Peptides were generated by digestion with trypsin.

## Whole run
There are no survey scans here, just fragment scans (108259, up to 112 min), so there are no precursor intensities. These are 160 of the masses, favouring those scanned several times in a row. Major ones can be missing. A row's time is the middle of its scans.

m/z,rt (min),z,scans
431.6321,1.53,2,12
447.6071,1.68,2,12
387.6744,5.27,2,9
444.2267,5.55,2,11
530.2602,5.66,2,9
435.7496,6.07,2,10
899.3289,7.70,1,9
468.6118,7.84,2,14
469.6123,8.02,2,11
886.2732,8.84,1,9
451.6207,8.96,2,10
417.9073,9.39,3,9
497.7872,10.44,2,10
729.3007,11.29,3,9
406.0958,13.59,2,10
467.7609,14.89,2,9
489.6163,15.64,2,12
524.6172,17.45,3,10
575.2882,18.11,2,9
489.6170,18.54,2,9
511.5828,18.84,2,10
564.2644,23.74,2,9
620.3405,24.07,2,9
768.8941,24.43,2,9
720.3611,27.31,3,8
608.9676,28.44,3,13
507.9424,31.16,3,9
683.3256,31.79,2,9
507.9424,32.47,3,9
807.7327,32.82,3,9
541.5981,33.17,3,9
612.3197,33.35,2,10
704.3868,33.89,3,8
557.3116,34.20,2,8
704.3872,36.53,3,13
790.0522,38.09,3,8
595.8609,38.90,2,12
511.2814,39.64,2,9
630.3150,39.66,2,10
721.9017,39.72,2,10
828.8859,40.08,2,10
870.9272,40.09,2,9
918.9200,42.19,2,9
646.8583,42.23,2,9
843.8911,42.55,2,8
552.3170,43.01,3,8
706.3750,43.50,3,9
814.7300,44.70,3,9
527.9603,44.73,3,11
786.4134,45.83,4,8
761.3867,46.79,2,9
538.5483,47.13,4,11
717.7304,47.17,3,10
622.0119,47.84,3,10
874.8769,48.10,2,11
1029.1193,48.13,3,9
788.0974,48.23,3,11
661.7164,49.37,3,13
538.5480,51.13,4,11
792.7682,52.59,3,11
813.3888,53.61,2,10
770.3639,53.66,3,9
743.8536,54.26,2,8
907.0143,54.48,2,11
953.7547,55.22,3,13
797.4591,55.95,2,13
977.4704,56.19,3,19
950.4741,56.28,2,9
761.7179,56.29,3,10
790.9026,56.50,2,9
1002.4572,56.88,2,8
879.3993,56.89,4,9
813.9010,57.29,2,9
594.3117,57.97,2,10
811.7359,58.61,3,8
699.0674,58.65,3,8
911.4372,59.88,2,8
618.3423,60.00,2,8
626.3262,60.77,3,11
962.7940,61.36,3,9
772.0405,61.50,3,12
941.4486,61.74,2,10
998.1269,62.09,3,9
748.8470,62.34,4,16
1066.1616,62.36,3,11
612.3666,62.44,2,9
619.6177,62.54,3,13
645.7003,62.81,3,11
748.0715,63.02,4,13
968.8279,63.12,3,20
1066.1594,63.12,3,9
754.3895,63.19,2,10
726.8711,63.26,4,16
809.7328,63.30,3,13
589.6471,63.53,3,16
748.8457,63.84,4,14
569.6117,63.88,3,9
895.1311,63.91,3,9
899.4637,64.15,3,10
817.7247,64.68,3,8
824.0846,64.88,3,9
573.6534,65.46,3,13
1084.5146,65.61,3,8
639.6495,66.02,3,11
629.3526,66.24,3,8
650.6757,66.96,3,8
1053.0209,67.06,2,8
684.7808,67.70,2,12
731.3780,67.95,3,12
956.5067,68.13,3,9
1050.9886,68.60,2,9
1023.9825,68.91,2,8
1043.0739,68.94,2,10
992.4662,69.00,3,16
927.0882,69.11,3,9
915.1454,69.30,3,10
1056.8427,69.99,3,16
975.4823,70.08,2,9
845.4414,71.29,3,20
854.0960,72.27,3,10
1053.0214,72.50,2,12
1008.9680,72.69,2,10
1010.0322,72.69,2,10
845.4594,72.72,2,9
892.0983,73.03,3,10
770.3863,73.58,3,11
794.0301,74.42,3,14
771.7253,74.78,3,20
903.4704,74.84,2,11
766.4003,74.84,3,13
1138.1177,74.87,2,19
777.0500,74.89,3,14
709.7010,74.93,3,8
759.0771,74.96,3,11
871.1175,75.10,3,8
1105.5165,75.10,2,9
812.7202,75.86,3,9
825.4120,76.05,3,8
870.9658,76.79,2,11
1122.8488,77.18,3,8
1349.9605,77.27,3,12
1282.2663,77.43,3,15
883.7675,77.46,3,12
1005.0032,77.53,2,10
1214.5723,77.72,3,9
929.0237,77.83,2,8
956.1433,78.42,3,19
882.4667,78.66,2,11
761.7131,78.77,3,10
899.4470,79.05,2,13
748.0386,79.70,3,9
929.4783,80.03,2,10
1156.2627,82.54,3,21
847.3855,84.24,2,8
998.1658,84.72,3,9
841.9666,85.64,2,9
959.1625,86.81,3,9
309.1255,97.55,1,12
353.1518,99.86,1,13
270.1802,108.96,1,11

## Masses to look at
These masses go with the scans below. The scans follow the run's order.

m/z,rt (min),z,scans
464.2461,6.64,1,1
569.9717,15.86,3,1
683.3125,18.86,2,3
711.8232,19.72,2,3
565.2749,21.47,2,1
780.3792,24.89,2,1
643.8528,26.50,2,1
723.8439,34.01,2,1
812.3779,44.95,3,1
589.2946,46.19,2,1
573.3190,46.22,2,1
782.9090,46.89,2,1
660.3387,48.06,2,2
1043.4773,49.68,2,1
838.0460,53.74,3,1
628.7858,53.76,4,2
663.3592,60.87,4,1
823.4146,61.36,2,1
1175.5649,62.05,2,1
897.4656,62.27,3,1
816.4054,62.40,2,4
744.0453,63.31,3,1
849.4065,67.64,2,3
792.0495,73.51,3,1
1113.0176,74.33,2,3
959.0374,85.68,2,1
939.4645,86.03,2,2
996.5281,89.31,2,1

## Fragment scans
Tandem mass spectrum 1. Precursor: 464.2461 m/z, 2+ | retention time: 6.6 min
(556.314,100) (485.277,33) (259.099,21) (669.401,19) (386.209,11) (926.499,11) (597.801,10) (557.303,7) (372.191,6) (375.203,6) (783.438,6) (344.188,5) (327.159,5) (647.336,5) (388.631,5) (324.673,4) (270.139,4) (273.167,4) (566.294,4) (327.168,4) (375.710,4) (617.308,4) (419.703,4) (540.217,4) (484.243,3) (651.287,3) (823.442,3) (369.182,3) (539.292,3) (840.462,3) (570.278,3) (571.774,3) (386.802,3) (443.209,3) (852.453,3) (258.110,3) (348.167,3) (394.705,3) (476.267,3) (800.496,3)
Plausible peptides:
#1 SGNIAVNPR | near certain
Assigned peaks: 386.209 is y3, 485.277 is y4, 556.314 is y5, 669.401 is y6, 783.438 is y7, 840.462 is y8, 259.099 is b3, 372.191 is b4, 369.182 is y3-NH3, 539.292 is y5-NH3, 823.442 is y8-NH3, 344.188 is a4

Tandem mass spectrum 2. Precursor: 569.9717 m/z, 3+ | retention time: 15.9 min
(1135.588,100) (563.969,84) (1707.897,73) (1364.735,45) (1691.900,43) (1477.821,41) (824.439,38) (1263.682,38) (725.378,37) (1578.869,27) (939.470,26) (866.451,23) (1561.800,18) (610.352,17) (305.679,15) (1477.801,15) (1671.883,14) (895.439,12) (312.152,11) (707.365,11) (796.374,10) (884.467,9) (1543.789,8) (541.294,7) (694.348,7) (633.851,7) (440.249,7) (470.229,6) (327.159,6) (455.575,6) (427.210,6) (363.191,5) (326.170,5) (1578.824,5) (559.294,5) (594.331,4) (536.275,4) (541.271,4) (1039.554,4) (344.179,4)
Plausible peptides:
#1 ETITKPVDVDSK(me)YAK | likely
#2 ETITKPVDVDSKYAK(me) | long shot
Assigned peaks (best match): 610.352 is y5, 305.679 is y5^2, 725.378 is y6, 363.191 is y6^2, 824.439 is y7, 939.470 is y8, 1135.588 is y10, 1263.682 is y11, 1364.735 is y12, 1477.821 is y13, 1578.869 is y14, 344.179 is b3, 884.467 is b8, 1561.800 is b14, 707.365 is y6-H2O, 559.294 is y10-H2O^2, 326.170 is b3-H2O, 427.210 is b4-H2O, 866.451 is b8-H2O, 541.271 is b10-NH3^2, 1543.789 is b14-H2O, 563.969 is precursor-H2O^3, 1707.897 is precursor, 312.152 is internal-PVD, 440.249 is internal-KPVD

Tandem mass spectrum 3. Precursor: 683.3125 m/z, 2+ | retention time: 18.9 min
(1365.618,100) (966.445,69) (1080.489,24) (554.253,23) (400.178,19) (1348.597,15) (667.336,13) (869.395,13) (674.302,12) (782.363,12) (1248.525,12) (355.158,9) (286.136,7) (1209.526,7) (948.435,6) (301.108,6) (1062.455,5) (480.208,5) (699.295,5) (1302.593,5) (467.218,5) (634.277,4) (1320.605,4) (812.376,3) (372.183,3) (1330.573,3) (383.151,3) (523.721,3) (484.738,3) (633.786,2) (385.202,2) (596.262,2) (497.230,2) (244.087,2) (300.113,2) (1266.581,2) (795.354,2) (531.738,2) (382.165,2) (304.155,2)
Plausible peptides:
#1 VGENPSDISYER | near certain
Assigned peaks: 304.155 is y2, 467.218 is y3, 554.253 is y4, 667.336 is y5, 782.363 is y6, 869.395 is y7, 966.445 is y8, 1080.489 is y9, 1209.526 is y10, 1266.581 is y11, 633.786 is y11^2, 286.136 is b3, 400.178 is b4, 497.230 is b5, 699.295 is b7, 812.376 is b8, 1062.455 is b10, 948.435 is y8-H2O, 531.738 is y9-H2O^2, 596.262 is y10-H2O^2, 1248.525 is y11-H2O, 382.165 is b4-H2O, 383.151 is b4-NH3, 480.208 is b5-NH3, 795.354 is b8-NH3, 372.183 is a4, 674.302 is precursor-H2O^2, 1365.618 is precursor

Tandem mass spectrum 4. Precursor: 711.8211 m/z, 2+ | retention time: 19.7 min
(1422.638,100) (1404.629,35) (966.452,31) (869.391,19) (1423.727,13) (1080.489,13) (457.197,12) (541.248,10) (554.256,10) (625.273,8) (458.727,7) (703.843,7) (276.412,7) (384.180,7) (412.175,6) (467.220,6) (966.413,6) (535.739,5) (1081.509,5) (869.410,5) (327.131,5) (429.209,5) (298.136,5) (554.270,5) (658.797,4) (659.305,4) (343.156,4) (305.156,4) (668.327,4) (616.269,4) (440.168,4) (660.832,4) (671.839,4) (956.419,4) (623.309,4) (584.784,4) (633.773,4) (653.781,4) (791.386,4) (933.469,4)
Against scan 3, this peptide measures about 57.02 Da heavier. Shared peaks include that scan's y3, y8, y9 and y11^2. Shifted by that mass: that scan's b3 to 343.156, b4 to 457.197, b5 to 554.256, b8 to 869.391.
Plausible peptides:
#1 (cam)-VGENPSDISYER | likely
Assigned peaks: 467.220 is y3, 966.452 is y8, 1080.489 is y9, 633.773 is y11^2, 343.156 is b3, 457.197 is b4, 554.256 is b5, 869.391 is b8, 956.419 is b9, 625.273 is y11-NH3^2, 440.168 is b4-NH3, 1422.638 is precursor

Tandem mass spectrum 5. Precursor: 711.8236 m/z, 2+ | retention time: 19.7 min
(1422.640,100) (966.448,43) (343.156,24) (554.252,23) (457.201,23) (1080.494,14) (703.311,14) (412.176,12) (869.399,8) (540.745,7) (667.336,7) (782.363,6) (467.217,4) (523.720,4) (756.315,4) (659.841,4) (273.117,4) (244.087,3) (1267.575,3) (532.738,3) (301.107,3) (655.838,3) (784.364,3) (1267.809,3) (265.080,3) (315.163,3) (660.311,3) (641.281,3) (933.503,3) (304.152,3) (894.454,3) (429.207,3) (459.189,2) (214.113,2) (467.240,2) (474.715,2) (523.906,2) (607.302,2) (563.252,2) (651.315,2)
Against scan 3, the neutral mass is about 57.02 Da heavier. The peaks in common include that scan's y3, y5, y6, y8 and y9. Shifted by that mass: scan 3's b3 to 343.156, b4 to 457.201, b5 to 554.252, b7 to 756.315, b8 to 869.399.
Plausible peptides:
#1 (cam)-VGENPSDISYER | likely
Assigned peaks: 467.217 is y3, 667.336 is y5, 782.363 is y6, 966.448 is y8, 1080.494 is y9, 540.745 is y9^2, 343.156 is b3, 457.201 is b4, 554.252 is b5, 641.281 is b6, 756.315 is b7, 869.399 is b8, 474.715 is y8-H2O^2, 315.163 is a3, 429.207 is a4, 703.311 is precursor-NH3^2, 1422.640 is precursor

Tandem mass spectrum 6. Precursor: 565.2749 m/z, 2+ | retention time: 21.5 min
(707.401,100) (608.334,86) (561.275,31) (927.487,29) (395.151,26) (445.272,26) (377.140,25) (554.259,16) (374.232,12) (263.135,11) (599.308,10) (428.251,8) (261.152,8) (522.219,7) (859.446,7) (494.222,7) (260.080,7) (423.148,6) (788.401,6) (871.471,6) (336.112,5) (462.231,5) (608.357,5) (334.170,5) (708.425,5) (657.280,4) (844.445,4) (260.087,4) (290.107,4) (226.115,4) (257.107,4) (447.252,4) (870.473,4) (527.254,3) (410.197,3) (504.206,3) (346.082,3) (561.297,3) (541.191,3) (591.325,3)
Plausible peptides:
#1 SDGYVYAINK | near certain
Assigned peaks: 261.152 is y2, 374.232 is y3, 445.272 is y4, 608.334 is y5, 707.401 is y6, 870.473 is y7, 927.487 is y8, 260.087 is b3, 423.148 is b4, 522.219 is b5, 428.251 is y4-NH3, 591.325 is y5-NH3, 504.206 is b5-H2O, 395.151 is a4, 494.222 is a5, 263.135 is internal-YV, 462.231 is internal-YAIN

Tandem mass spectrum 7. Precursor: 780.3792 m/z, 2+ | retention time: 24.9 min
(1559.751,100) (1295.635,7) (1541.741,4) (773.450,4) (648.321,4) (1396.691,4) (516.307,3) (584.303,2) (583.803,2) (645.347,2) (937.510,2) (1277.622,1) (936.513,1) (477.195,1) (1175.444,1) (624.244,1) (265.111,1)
Plausible peptides:
#1 YTETEYKELVER | near certain
Assigned peaks: 516.307 is y4, 645.347 is y5, 773.450 is y6, 936.513 is y7, 583.803 is y9^2, 1295.635 is y10, 648.321 is y10^2, 1396.691 is y11, 265.111 is b2, 624.244 is b5, 1277.622 is y10-H2O, 477.195 is b4-H2O, 1559.751 is precursor, 584.303 is y9^2 isotope

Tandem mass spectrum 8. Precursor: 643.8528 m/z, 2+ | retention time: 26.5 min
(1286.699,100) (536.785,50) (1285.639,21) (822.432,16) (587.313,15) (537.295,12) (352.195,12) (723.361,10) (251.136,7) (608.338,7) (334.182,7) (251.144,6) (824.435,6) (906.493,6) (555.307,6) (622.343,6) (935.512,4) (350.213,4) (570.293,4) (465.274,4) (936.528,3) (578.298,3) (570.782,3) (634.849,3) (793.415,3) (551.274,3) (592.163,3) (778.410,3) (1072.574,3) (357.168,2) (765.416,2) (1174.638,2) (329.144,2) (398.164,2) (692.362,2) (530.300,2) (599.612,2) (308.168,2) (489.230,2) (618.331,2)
Plausible peptides:
#1 ITHLVDNLYAK | near certain
Assigned peaks: 608.338 is y5, 723.361 is y6, 822.432 is y7, 935.512 is y8, 1072.574 is y9, 536.785 is y9^2, 587.313 is y10^2, 352.195 is b3, 465.274 is b4, 793.415 is b7, 906.493 is b8, 578.298 is y10-H2O^2, 334.182 is b3-H2O, 765.416 is a7, 634.849 is precursor-H2O^2, 1286.699 is precursor, 329.144 is internal-VDN

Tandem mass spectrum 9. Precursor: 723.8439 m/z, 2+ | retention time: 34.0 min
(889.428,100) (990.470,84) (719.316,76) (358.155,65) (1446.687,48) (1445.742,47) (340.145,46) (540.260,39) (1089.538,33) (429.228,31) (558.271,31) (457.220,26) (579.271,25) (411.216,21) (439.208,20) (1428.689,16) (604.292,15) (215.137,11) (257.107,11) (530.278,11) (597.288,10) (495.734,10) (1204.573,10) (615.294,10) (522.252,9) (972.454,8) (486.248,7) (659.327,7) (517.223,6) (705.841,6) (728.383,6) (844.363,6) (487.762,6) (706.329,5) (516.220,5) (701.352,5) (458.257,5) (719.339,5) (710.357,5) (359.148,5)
Plausible peptides:
#1 ELDVTGLDEEQAK | near certain
Assigned peaks: 604.292 is y5, 719.316 is y6, 889.428 is y8, 990.470 is y9, 495.734 is y9^2, 1089.538 is y10, 1204.573 is y11, 659.327 is y12^2, 358.155 is b3, 558.271 is b5, 615.294 is b6, 728.383 is b7, 972.454 is b9, 340.145 is b3-H2O, 540.260 is b5-H2O, 597.288 is b6-H2O, 215.137 is a2, 530.278 is a5, 1446.687 is precursor

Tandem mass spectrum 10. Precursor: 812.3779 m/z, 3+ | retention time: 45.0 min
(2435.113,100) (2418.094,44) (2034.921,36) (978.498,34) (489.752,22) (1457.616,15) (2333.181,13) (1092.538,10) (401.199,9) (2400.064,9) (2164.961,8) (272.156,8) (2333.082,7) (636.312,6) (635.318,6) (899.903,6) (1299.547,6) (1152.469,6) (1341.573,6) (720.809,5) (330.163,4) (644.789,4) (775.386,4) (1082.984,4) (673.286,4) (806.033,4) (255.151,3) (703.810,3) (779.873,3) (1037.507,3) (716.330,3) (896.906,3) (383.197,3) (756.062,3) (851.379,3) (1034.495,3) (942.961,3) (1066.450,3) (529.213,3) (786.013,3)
Plausible peptides:
#1 ASLEPGDHGTTYGGNPFVC(cam)AAVSK | very likely
Assigned peaks: 635.318 is y6, 978.498 is y9, 489.752 is y9^2, 1092.538 is y10, 2034.921 is y20, 272.156 is b3, 401.199 is b4, 1457.616 is b15, 851.379 is b17^2, 2435.113 is precursor, 330.163 is internal-SLE

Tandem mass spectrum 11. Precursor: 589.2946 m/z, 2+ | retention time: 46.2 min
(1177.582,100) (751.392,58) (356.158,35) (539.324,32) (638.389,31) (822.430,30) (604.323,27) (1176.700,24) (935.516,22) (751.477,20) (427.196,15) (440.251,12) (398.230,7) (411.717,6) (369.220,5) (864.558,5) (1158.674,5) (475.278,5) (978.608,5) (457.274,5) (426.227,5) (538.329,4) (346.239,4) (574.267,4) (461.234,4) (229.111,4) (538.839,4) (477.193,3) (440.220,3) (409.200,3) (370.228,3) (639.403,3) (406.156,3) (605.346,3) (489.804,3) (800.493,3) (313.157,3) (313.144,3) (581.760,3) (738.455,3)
Plausible peptides:
#1 C(pyrocam)VLAFEEAKK | likely
Assigned peaks: 346.239 is y3, 475.278 is y4, 604.323 is y5, 751.392 is y6, 822.430 is y7, 411.717 is y7^2, 935.516 is y8, 356.158 is b3, 427.196 is b4, 574.267 is b5, 457.274 is y4-H2O, 1177.582 is precursor, 406.156 is internal-FEE, 461.234 is internal-LAFE, 477.193 is internal-AFEE

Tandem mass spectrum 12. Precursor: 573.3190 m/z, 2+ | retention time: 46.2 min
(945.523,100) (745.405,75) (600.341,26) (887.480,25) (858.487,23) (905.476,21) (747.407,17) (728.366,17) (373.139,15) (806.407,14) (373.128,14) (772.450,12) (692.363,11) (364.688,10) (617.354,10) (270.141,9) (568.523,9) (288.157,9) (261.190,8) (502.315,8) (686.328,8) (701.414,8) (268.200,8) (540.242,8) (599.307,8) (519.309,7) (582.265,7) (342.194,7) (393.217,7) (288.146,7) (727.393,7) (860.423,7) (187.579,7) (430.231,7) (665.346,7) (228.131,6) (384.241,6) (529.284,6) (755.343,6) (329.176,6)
Plausible peptides:
#1 SLSIQDELIK | very likely
Assigned peaks: 502.315 is y4, 617.354 is y5, 745.405 is y6, 858.487 is y7, 945.523 is y8, 288.157 is b3, 727.393 is y6-H2O, 364.688 is y6-NH3^2, 270.141 is b3-H2O, 755.343 is b7-H2O

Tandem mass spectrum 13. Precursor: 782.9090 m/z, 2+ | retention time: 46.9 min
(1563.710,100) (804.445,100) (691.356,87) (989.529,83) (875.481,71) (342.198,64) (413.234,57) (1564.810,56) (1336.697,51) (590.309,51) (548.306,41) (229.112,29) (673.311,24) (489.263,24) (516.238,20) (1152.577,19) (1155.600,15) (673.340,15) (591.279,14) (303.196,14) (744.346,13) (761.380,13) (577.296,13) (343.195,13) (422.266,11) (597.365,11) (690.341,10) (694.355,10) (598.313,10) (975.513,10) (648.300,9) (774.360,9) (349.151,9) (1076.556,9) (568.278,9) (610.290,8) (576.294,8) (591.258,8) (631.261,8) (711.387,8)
Plausible peptides:
#1 VELAYNALTTGEGVK | near certain
Assigned peaks: 303.196 is y3, 489.263 is y5, 590.309 is y6, 691.356 is y7, 804.445 is y8, 875.481 is y9, 989.529 is y10, 1152.577 is y11, 1336.697 is y13, 342.198 is b3, 413.234 is b4, 576.294 is b5, 690.341 is b6, 761.380 is b7, 975.513 is b9, 1076.556 is b10, 673.340 is y7-H2O, 568.278 is y11-NH3^2, 673.311 is b6-NH3, 744.346 is b7-NH3, 548.306 is a5, 1564.810 is precursor, 349.151 is internal-AYN

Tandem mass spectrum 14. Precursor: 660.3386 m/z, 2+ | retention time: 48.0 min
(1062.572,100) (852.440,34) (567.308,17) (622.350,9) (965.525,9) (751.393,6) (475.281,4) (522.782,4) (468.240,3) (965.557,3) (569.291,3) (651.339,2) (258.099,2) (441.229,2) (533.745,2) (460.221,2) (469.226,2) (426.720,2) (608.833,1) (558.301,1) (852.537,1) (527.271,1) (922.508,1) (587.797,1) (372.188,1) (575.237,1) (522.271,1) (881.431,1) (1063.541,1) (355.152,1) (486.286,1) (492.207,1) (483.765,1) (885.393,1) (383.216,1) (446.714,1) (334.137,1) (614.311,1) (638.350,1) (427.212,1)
Plausible peptides:
#1 GEAPITEFAGSIK | near certain
Assigned peaks: 475.281 is y5, 622.350 is y6, 751.393 is y7, 852.440 is y8, 426.720 is y8^2, 965.525 is y9, 1062.572 is y10, 567.308 is y11^2, 355.152 is b4, 468.240 is b5, 569.291 is b6, 522.782 is y10-H2O^2, 558.301 is y11-H2O^2, 651.339 is precursor-H2O^2, 441.229 is internal-PITE

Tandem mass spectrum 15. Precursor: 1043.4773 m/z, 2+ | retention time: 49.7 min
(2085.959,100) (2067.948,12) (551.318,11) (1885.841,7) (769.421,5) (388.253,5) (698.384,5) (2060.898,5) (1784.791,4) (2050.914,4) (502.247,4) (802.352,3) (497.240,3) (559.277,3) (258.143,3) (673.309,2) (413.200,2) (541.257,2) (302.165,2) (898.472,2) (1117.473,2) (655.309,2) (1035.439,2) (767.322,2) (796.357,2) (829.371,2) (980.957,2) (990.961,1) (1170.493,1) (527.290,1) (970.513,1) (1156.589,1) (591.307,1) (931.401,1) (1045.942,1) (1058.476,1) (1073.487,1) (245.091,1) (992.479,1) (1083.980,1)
Plausible peptides:
#1 SLTEAGNEEADAEAFYIQK | near certain
Assigned peaks: 388.253 is y3, 551.318 is y4, 698.384 is y5, 769.421 is y6, 898.472 is y7, 1784.791 is y16, 1885.841 is y17, 502.247 is b5, 559.277 is b6, 673.309 is b7, 802.352 is b8, 931.401 is b9, 1117.473 is b11, 258.143 is y2-NH3, 990.961 is y18-H2O^2, 413.200 is b4-H2O, 541.257 is b6-H2O, 655.309 is b7-H2O, 1170.493 is b12-H2O, 2085.959 is precursor

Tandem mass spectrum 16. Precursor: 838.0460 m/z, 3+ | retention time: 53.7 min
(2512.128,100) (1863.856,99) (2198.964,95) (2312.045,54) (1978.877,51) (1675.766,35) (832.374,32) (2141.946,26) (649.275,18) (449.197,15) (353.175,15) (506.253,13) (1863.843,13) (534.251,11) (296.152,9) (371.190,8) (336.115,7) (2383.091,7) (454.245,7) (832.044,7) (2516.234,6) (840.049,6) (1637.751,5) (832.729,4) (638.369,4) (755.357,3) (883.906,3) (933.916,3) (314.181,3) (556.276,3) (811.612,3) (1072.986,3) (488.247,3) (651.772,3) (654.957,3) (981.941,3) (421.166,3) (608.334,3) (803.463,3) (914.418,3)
Plausible peptides:
#1 EALGYDPEENFHVDEEALAHAR | near certain
Assigned peaks: 454.245 is y4, 638.369 is y6, 1637.751 is y14, 883.906 is y15^2, 1863.856 is y16, 1978.877 is y17, 2141.946 is y18, 2198.964 is y19, 2312.045 is y20, 2383.091 is y21, 371.190 is b4, 534.251 is b5, 649.275 is b6, 353.175 is b4-H2O, 832.044 is precursor-H2O^3, 832.374 is precursor-NH3^3, 2512.128 is precursor, 336.115 is internal-GYD, 449.197 is internal-LGYD

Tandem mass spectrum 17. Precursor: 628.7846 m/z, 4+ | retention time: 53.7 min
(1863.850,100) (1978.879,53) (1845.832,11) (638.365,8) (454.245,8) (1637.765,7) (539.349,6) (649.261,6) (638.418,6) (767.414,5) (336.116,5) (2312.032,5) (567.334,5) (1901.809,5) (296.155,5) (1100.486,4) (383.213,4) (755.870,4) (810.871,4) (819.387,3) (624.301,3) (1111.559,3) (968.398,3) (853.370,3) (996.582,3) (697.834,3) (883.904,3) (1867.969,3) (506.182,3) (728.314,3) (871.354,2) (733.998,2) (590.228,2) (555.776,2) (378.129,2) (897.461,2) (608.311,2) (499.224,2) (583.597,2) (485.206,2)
Same neutral mass as scan 16, at another charge and at about the same time. The peaks in common include that scan's y4, y6, y14, y15^2, y16, y17 and y20.
Plausible peptides:
#1 EALGYDPEENFHVDEEALAHAR | near certain
Assigned peaks: 383.213 is y3, 454.245 is y4, 567.334 is y5, 638.365 is y6, 767.414 is y7, 555.776 is y10^2, 624.301 is y11^2, 697.834 is y12^2, 1637.765 is y14, 819.387 is y14^2, 883.904 is y15^2, 1863.850 is y16, 1978.879 is y17, 2312.032 is y20, 810.871 is y14-NH3^2, 1845.832 is y16-H2O, 296.155 is b3-H2O, 728.314 is b7-H2O, 336.116 is internal-GYD, 499.224 is internal-FHVD
Probably co-isolated: FDDEIVPVPVK (2+, m/z 629.33): 378.129 is b3, 539.349 is y5, 638.418 is y6, 1111.559 is b10

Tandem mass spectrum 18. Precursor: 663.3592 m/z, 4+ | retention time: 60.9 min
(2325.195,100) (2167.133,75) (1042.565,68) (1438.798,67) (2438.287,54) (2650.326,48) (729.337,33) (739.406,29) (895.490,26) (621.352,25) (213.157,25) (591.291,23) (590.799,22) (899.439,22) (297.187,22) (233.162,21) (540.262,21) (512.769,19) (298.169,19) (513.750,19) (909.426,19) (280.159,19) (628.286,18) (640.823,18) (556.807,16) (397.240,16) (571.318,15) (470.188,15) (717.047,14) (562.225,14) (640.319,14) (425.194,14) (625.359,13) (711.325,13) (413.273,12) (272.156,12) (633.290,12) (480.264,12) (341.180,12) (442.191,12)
Plausible peptides:
#1 VLISAPAKDDTTPTVVFGVNHDILK | very likely
Assigned peaks: 625.359 is y5, 739.406 is y6, 280.159 is y7^3, 895.490 is y8, 1042.565 is y9, 571.318 is y10^2, 1438.798 is y13, 480.264 is y13^3, 2167.133 is y20, 2325.195 is y22, 2438.287 is y23, 213.157 is b2, 413.273 is b4, 272.156 is internal-ISA, 397.240 is internal-PTVV, 628.286 is internal-PAKDDT

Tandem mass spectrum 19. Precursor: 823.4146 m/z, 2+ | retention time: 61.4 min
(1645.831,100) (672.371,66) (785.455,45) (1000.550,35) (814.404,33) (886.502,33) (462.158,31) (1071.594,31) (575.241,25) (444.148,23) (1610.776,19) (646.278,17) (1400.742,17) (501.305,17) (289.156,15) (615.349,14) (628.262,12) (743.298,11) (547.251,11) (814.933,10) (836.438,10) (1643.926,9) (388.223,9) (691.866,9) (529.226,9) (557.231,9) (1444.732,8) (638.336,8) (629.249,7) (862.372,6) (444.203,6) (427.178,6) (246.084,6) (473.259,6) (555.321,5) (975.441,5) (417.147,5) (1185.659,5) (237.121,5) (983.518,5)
Plausible peptides: no peptide assigned

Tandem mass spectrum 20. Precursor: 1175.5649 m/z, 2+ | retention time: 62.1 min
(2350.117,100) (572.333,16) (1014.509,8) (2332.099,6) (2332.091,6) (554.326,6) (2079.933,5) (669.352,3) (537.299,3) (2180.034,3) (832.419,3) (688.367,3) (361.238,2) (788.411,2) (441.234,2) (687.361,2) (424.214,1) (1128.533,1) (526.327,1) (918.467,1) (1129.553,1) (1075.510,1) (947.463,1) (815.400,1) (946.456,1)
Plausible peptides:
#1 GIVNGIDYNEFNPETDPNITK | near certain
Assigned peaks: 361.238 is y3, 572.333 is y5, 687.361 is y6, 788.411 is y7, 1014.509 is y9, 1128.533 is y10, 2180.034 is y19, 441.234 is b5, 554.326 is b6, 669.352 is b7, 832.419 is b8, 946.456 is b9, 1075.510 is b10, 424.214 is b5-NH3, 537.299 is b6-NH3, 815.400 is b8-NH3, 918.467 is a9, 2350.117 is precursor, 947.463 is b9 isotope

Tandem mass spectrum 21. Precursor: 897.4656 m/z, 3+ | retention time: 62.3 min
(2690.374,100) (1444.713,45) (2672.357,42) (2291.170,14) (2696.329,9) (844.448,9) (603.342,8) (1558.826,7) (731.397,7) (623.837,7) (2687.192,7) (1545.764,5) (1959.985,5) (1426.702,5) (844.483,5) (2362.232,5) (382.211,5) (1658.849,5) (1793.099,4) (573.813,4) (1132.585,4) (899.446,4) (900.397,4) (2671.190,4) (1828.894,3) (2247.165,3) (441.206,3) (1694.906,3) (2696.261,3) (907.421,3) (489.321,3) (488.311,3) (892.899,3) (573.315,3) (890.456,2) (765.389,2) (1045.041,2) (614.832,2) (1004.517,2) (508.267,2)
Plausible peptides:
#1 LNTAPDGHLILTPSQQC(cam)LQDSLIR | very likely
Assigned peaks: 488.311 is y4, 603.342 is y5, 731.397 is y6, 844.483 is y7, 1004.517 is y8, 1132.585 is y9, 1444.713 is y12, 1545.764 is y13, 1658.849 is y14, 2291.170 is y20, 2362.232 is y21, 573.315 is b11^2, 623.837 is b12^2, 1558.826 is b15, 1959.985 is b18, 1426.702 is y12-H2O, 382.211 is b4-H2O, 508.267 is b10-NH3^2, 614.832 is b12-H2O^2, 1828.894 is b17-H2O, 2690.374 is precursor, 441.206 is internal-PSQQ

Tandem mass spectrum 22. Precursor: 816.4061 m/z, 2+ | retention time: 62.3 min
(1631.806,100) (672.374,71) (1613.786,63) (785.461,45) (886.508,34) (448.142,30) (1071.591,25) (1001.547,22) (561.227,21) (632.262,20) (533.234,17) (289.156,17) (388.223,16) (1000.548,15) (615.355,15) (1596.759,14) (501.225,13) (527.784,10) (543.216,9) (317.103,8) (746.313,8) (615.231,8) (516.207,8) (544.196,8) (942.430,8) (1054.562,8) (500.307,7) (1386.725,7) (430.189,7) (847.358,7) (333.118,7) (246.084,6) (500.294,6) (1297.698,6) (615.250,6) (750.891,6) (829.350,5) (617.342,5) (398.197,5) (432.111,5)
Plausible peptides:
#1 MNSDLANTLGNLVNR | near certain
Assigned peaks: 289.156 is y2, 388.223 is y3, 615.355 is y5, 672.374 is y6, 785.461 is y7, 886.508 is y8, 1000.548 is y9, 1071.591 is y10, 1386.725 is y13, 750.891 is y14^2, 333.118 is b3, 448.142 is b4, 561.227 is b5, 632.262 is b6, 746.313 is b7, 847.358 is b8, 1054.562 is y10-NH3, 527.784 is y10-NH3^2, 543.216 is b5-H2O, 544.196 is b5-NH3, 615.250 is b6-NH3, 829.350 is b8-H2O, 942.430 is b9-H2O, 533.234 is a5, 1631.806 is precursor, 430.189 is internal-NSDL

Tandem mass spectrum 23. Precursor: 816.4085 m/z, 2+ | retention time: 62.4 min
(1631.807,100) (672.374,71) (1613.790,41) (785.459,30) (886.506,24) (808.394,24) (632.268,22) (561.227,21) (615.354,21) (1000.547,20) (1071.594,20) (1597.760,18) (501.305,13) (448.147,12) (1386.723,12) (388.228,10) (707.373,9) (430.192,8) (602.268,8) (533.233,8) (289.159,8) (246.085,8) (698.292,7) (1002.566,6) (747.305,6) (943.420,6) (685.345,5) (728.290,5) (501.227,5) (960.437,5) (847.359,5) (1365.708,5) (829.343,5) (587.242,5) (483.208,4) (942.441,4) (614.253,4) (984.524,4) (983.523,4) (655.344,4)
The same precursor as scan 22 and at about the same time. The peaks in common include scan 22's y3, y5, y6, y7, y8, y9, y10 and y13.
Plausible peptides:
#1 MNSDLANTLGNLVNR | near certain
Assigned peaks: 289.159 is y2, 388.228 is y3, 501.305 is y4, 615.354 is y5, 672.374 is y6, 785.459 is y7, 886.506 is y8, 1000.547 is y9, 1071.594 is y10, 1386.723 is y13, 448.147 is b4, 561.227 is b5, 632.268 is b6, 847.359 is b8, 960.437 is b9, 655.344 is y6-NH3, 983.523 is y9-NH3, 685.345 is y13-NH3^2, 614.253 is b6-H2O, 728.290 is b7-H2O, 829.343 is b8-H2O, 943.420 is b9-NH3, 533.233 is a5, 1631.807 is precursor, 430.192 is internal-NSDL, 984.524 is y9-NH3 isotope

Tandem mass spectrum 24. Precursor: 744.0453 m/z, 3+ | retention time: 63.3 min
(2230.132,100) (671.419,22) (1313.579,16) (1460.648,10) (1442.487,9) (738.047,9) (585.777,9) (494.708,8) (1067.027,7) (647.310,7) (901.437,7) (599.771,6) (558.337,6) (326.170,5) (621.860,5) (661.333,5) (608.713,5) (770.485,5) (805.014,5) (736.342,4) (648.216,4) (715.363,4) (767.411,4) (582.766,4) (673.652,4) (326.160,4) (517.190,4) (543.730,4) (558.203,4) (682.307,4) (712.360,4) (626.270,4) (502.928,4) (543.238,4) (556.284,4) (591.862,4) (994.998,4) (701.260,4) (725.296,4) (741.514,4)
Plausible peptides:
#1 VSGEDQKEDPLDFVLWKPK | very likely
Assigned peaks: 558.337 is y4, 671.419 is y5, 770.485 is y6, 621.860 is y10^2, 494.708 is b9^2, 543.238 is b10^2, 1313.579 is b12, 1460.648 is b13, 738.047 is precursor-H2O^3, 2230.132 is precursor, 326.170 is internal-DPL

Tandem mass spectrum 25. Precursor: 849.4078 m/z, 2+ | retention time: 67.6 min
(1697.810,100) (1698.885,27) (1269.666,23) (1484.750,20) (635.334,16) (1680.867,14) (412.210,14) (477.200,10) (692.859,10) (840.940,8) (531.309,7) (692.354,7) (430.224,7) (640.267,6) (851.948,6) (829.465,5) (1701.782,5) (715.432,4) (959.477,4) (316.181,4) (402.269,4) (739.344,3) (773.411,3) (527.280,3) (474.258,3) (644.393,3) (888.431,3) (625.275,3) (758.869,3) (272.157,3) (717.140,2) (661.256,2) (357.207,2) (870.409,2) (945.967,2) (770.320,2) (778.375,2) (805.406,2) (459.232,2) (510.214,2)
Plausible peptides:
#1 (pyro)-QDIHYVADVAEEVAR | very likely
Assigned peaks: 474.258 is y4, 773.411 is y7, 888.431 is y8, 959.477 is y9, 477.200 is b4, 640.267 is b5, 739.344 is b6, 870.409 is y8-H2O, 1697.810 is precursor

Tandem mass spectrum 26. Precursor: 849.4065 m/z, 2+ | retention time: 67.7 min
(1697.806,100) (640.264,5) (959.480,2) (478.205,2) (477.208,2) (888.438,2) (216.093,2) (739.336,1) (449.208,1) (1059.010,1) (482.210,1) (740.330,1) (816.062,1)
Same precursor as scan 25 and at about the same time. Shared peaks include that scan's b4, b5, b6, y8 and y9.
Plausible peptides:
#1 (pyro)-QDIHYVADVAEEVAR | very likely
Assigned peaks: 888.438 is y8, 959.480 is y9, 477.208 is b4, 640.264 is b5, 739.336 is b6, 1697.806 is precursor

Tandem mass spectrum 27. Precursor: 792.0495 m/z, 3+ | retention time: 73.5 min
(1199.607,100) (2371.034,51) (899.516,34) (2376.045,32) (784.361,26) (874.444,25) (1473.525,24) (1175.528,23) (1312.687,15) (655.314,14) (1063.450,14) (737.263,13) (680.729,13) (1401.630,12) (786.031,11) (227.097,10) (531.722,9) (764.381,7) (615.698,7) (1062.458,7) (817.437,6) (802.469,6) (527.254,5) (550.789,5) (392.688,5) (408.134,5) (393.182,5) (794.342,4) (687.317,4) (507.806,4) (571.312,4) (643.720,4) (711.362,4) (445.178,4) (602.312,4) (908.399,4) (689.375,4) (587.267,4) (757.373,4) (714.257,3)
Plausible peptides:
#1 HFELQEYDLPEVGDDDILVK | very likely
Assigned peaks: 817.437 is y7, 874.444 is y8, 1199.607 is y11, 1312.687 is y12, 527.254 is b4, 655.314 is b5, 784.361 is b6, 392.688 is b6^2, 1062.458 is b8, 531.722 is b8^2, 1175.528 is b9, 1401.630 is b11, 786.031 is precursor-H2O^3, 408.134 is internal-EYD

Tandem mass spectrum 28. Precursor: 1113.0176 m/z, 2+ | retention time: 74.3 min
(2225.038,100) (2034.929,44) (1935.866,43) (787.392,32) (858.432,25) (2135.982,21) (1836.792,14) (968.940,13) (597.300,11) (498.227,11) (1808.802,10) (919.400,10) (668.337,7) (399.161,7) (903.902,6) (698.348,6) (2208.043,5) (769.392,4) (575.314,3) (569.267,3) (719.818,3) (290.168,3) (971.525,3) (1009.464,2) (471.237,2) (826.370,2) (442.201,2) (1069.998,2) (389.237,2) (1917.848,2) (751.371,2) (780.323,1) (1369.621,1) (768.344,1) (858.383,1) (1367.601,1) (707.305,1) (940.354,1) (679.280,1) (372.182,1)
Plausible peptides:
#1 SGSFYHTC(cam)GGSLIAPDWVVTA | near certain
Assigned peaks: 290.168 is y3, 389.237 is y4, 575.314 is y5, 787.392 is y7, 858.432 is y8, 971.525 is y9, 679.280 is b6, 780.323 is b7, 940.354 is b8, 1367.601 is b13, 719.818 is b14^2, 768.344 is b15^2, 1836.792 is b17, 1935.866 is b18, 2034.929 is b19, 2135.982 is b20, 769.392 is y7-H2O, 1917.848 is b18-H2O, 1808.802 is a17, 399.161 is internal-PDW, 597.300 is internal-PDWVV, 698.348 is internal-PDWVVT

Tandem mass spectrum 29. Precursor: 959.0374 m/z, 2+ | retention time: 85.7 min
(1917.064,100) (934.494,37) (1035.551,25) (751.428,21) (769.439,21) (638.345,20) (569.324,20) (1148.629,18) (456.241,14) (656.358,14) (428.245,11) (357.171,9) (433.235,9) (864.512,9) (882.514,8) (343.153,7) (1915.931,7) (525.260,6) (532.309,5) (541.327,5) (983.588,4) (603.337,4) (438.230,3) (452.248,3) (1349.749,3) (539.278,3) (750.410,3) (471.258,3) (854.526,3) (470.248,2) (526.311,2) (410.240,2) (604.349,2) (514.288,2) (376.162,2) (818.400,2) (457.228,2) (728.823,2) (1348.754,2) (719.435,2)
Plausible peptides:
#1 LGADVLSIITPSFAVASQK | near certain
Assigned peaks: 433.235 is y4, 532.309 is y5, 603.337 is y6, 750.410 is y7, 934.494 is y9, 1035.551 is y10, 1148.629 is y11, 1348.754 is y13, 357.171 is b4, 456.241 is b5, 569.324 is b6, 656.358 is b7, 769.439 is b8, 882.514 is b9, 983.588 is b10, 514.288 is y5-H2O, 438.230 is b5-H2O, 638.345 is b7-H2O, 751.428 is b8-H2O, 864.512 is b9-H2O, 428.245 is a5, 541.327 is a6, 854.526 is a9, 1917.064 is precursor, 1349.749 is y13 isotope

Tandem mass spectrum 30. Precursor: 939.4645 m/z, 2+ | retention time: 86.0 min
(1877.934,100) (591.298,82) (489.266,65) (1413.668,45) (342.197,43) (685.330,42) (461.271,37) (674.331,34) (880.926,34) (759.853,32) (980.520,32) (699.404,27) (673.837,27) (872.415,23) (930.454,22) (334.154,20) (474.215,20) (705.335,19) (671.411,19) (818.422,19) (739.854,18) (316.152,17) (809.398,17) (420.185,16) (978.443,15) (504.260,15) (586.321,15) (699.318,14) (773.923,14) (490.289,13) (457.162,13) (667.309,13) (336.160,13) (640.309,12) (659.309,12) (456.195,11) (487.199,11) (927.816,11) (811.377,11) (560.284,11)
Plausible peptides:
#1 IIDFPLSNC(cam)INSGIDTV | near certain
Assigned peaks: 334.154 is y3, 504.260 is y5, 591.298 is y6, 705.335 is y7, 818.422 is y8, 978.443 is y9, 342.197 is b3, 489.266 is b4, 586.321 is b5, 699.404 is b6, 316.152 is y3-H2O, 1413.668 is b13-H2O, 461.271 is a4, 671.411 is a6, 930.454 is precursor-H2O^2, 685.330 is internal-PLSNC(cam)I

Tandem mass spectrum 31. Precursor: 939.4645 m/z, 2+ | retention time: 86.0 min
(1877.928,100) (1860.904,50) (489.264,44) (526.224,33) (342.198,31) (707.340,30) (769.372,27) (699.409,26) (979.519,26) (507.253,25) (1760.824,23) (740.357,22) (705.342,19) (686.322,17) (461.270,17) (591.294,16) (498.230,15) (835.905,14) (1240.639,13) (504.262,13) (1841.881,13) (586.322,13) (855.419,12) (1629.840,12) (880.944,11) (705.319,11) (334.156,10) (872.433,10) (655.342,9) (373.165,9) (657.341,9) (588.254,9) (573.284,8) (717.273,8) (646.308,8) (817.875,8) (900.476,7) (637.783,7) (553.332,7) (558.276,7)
Same precursor as scan 30 and at about the same time. Shared peaks include scan 30's b3, b4, b5, b6, y3, y5, y6 and y7.
Plausible peptides:
#1 IIDFPLSNC(cam)INSGIDTV | near certain
Assigned peaks: 334.156 is y3, 504.262 is y5, 591.294 is y6, 705.342 is y7, 342.198 is b3, 489.264 is b4, 586.322 is b5, 699.409 is b6, 900.476 is b8, 1760.824 is b16, 573.284 is y6-H2O, 461.270 is a4, 1877.928 is precursor

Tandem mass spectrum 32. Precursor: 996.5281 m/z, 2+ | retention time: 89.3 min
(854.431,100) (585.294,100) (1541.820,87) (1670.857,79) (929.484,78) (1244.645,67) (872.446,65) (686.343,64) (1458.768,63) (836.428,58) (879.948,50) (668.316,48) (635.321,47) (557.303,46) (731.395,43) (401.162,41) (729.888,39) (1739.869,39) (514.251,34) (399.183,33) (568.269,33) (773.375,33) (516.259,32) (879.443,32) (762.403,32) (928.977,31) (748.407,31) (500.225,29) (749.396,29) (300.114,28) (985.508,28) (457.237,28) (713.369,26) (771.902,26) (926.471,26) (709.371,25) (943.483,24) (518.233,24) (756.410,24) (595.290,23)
Plausible peptides:
#1 SALQNATSVASTLLTTESVV | very likely
Assigned peaks: 635.321 is y6, 748.407 is y7, 514.251 is b5, 585.294 is b6, 686.343 is b7, 773.375 is b8, 872.446 is b9, 943.483 is b10, 1244.645 is b13, 1458.768 is b15, 516.259 is y5-H2O, 568.269 is b6-NH3, 854.431 is b9-H2O, 1541.820 is b16-H2O, 1670.857 is b17-H2O, 557.303 is a6

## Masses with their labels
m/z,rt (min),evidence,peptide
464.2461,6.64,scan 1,SGNIAVNPR
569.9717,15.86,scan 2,ETITKPVDVDSK(me)YAK (site uncertain)
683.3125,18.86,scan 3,VGENPSDISYER
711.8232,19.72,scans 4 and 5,(cam)-VGENPSDISYER (uncertain)
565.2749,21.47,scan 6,SDGYVYAINK
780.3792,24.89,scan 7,YTETEYKELVER
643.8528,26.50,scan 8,ITHLVDNLYAK
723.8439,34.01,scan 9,ELDVTGLDEEQAK
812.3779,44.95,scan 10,ASLEPGDHGTTYGGNPFVC(cam)AAVSK
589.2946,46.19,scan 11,C(pyrocam)VLAFEEAKK (uncertain)
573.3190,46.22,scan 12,SLSIQDELIK
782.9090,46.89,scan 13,VELAYNALTTGEGVK
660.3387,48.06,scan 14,GEAPITEFAGSIK
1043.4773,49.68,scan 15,SLTEAGNEEADAEAFYIQK
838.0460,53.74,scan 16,EALGYDPEENFHVDEEALAHAR
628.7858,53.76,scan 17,EALGYDPEENFHVDEEALAHAR
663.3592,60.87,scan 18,VLISAPAKDDTTPTVVFGVNHDILK
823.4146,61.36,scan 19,unlabelled
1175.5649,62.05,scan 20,GIVNGIDYNEFNPETDPNITK
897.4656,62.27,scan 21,LNTAPDGHLILTPSQQC(cam)LQDSLIR
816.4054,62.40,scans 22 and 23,MNSDLANTLGNLVNR
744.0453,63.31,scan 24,VSGEDQKEDPLDFVLWKPK
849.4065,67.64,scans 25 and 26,(pyro)-QDIHYVADVAEEVAR
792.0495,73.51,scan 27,HFELQEYDLPEVGDDDILVK
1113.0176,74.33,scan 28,SGSFYHTC(cam)GGSLIAPDWVVTA
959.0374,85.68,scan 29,LGADVLSIITPSFAVASQK
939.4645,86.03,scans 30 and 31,IIDFPLSNC(cam)INSGIDTV
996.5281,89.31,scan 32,SALQNATSVASTLLTTESVV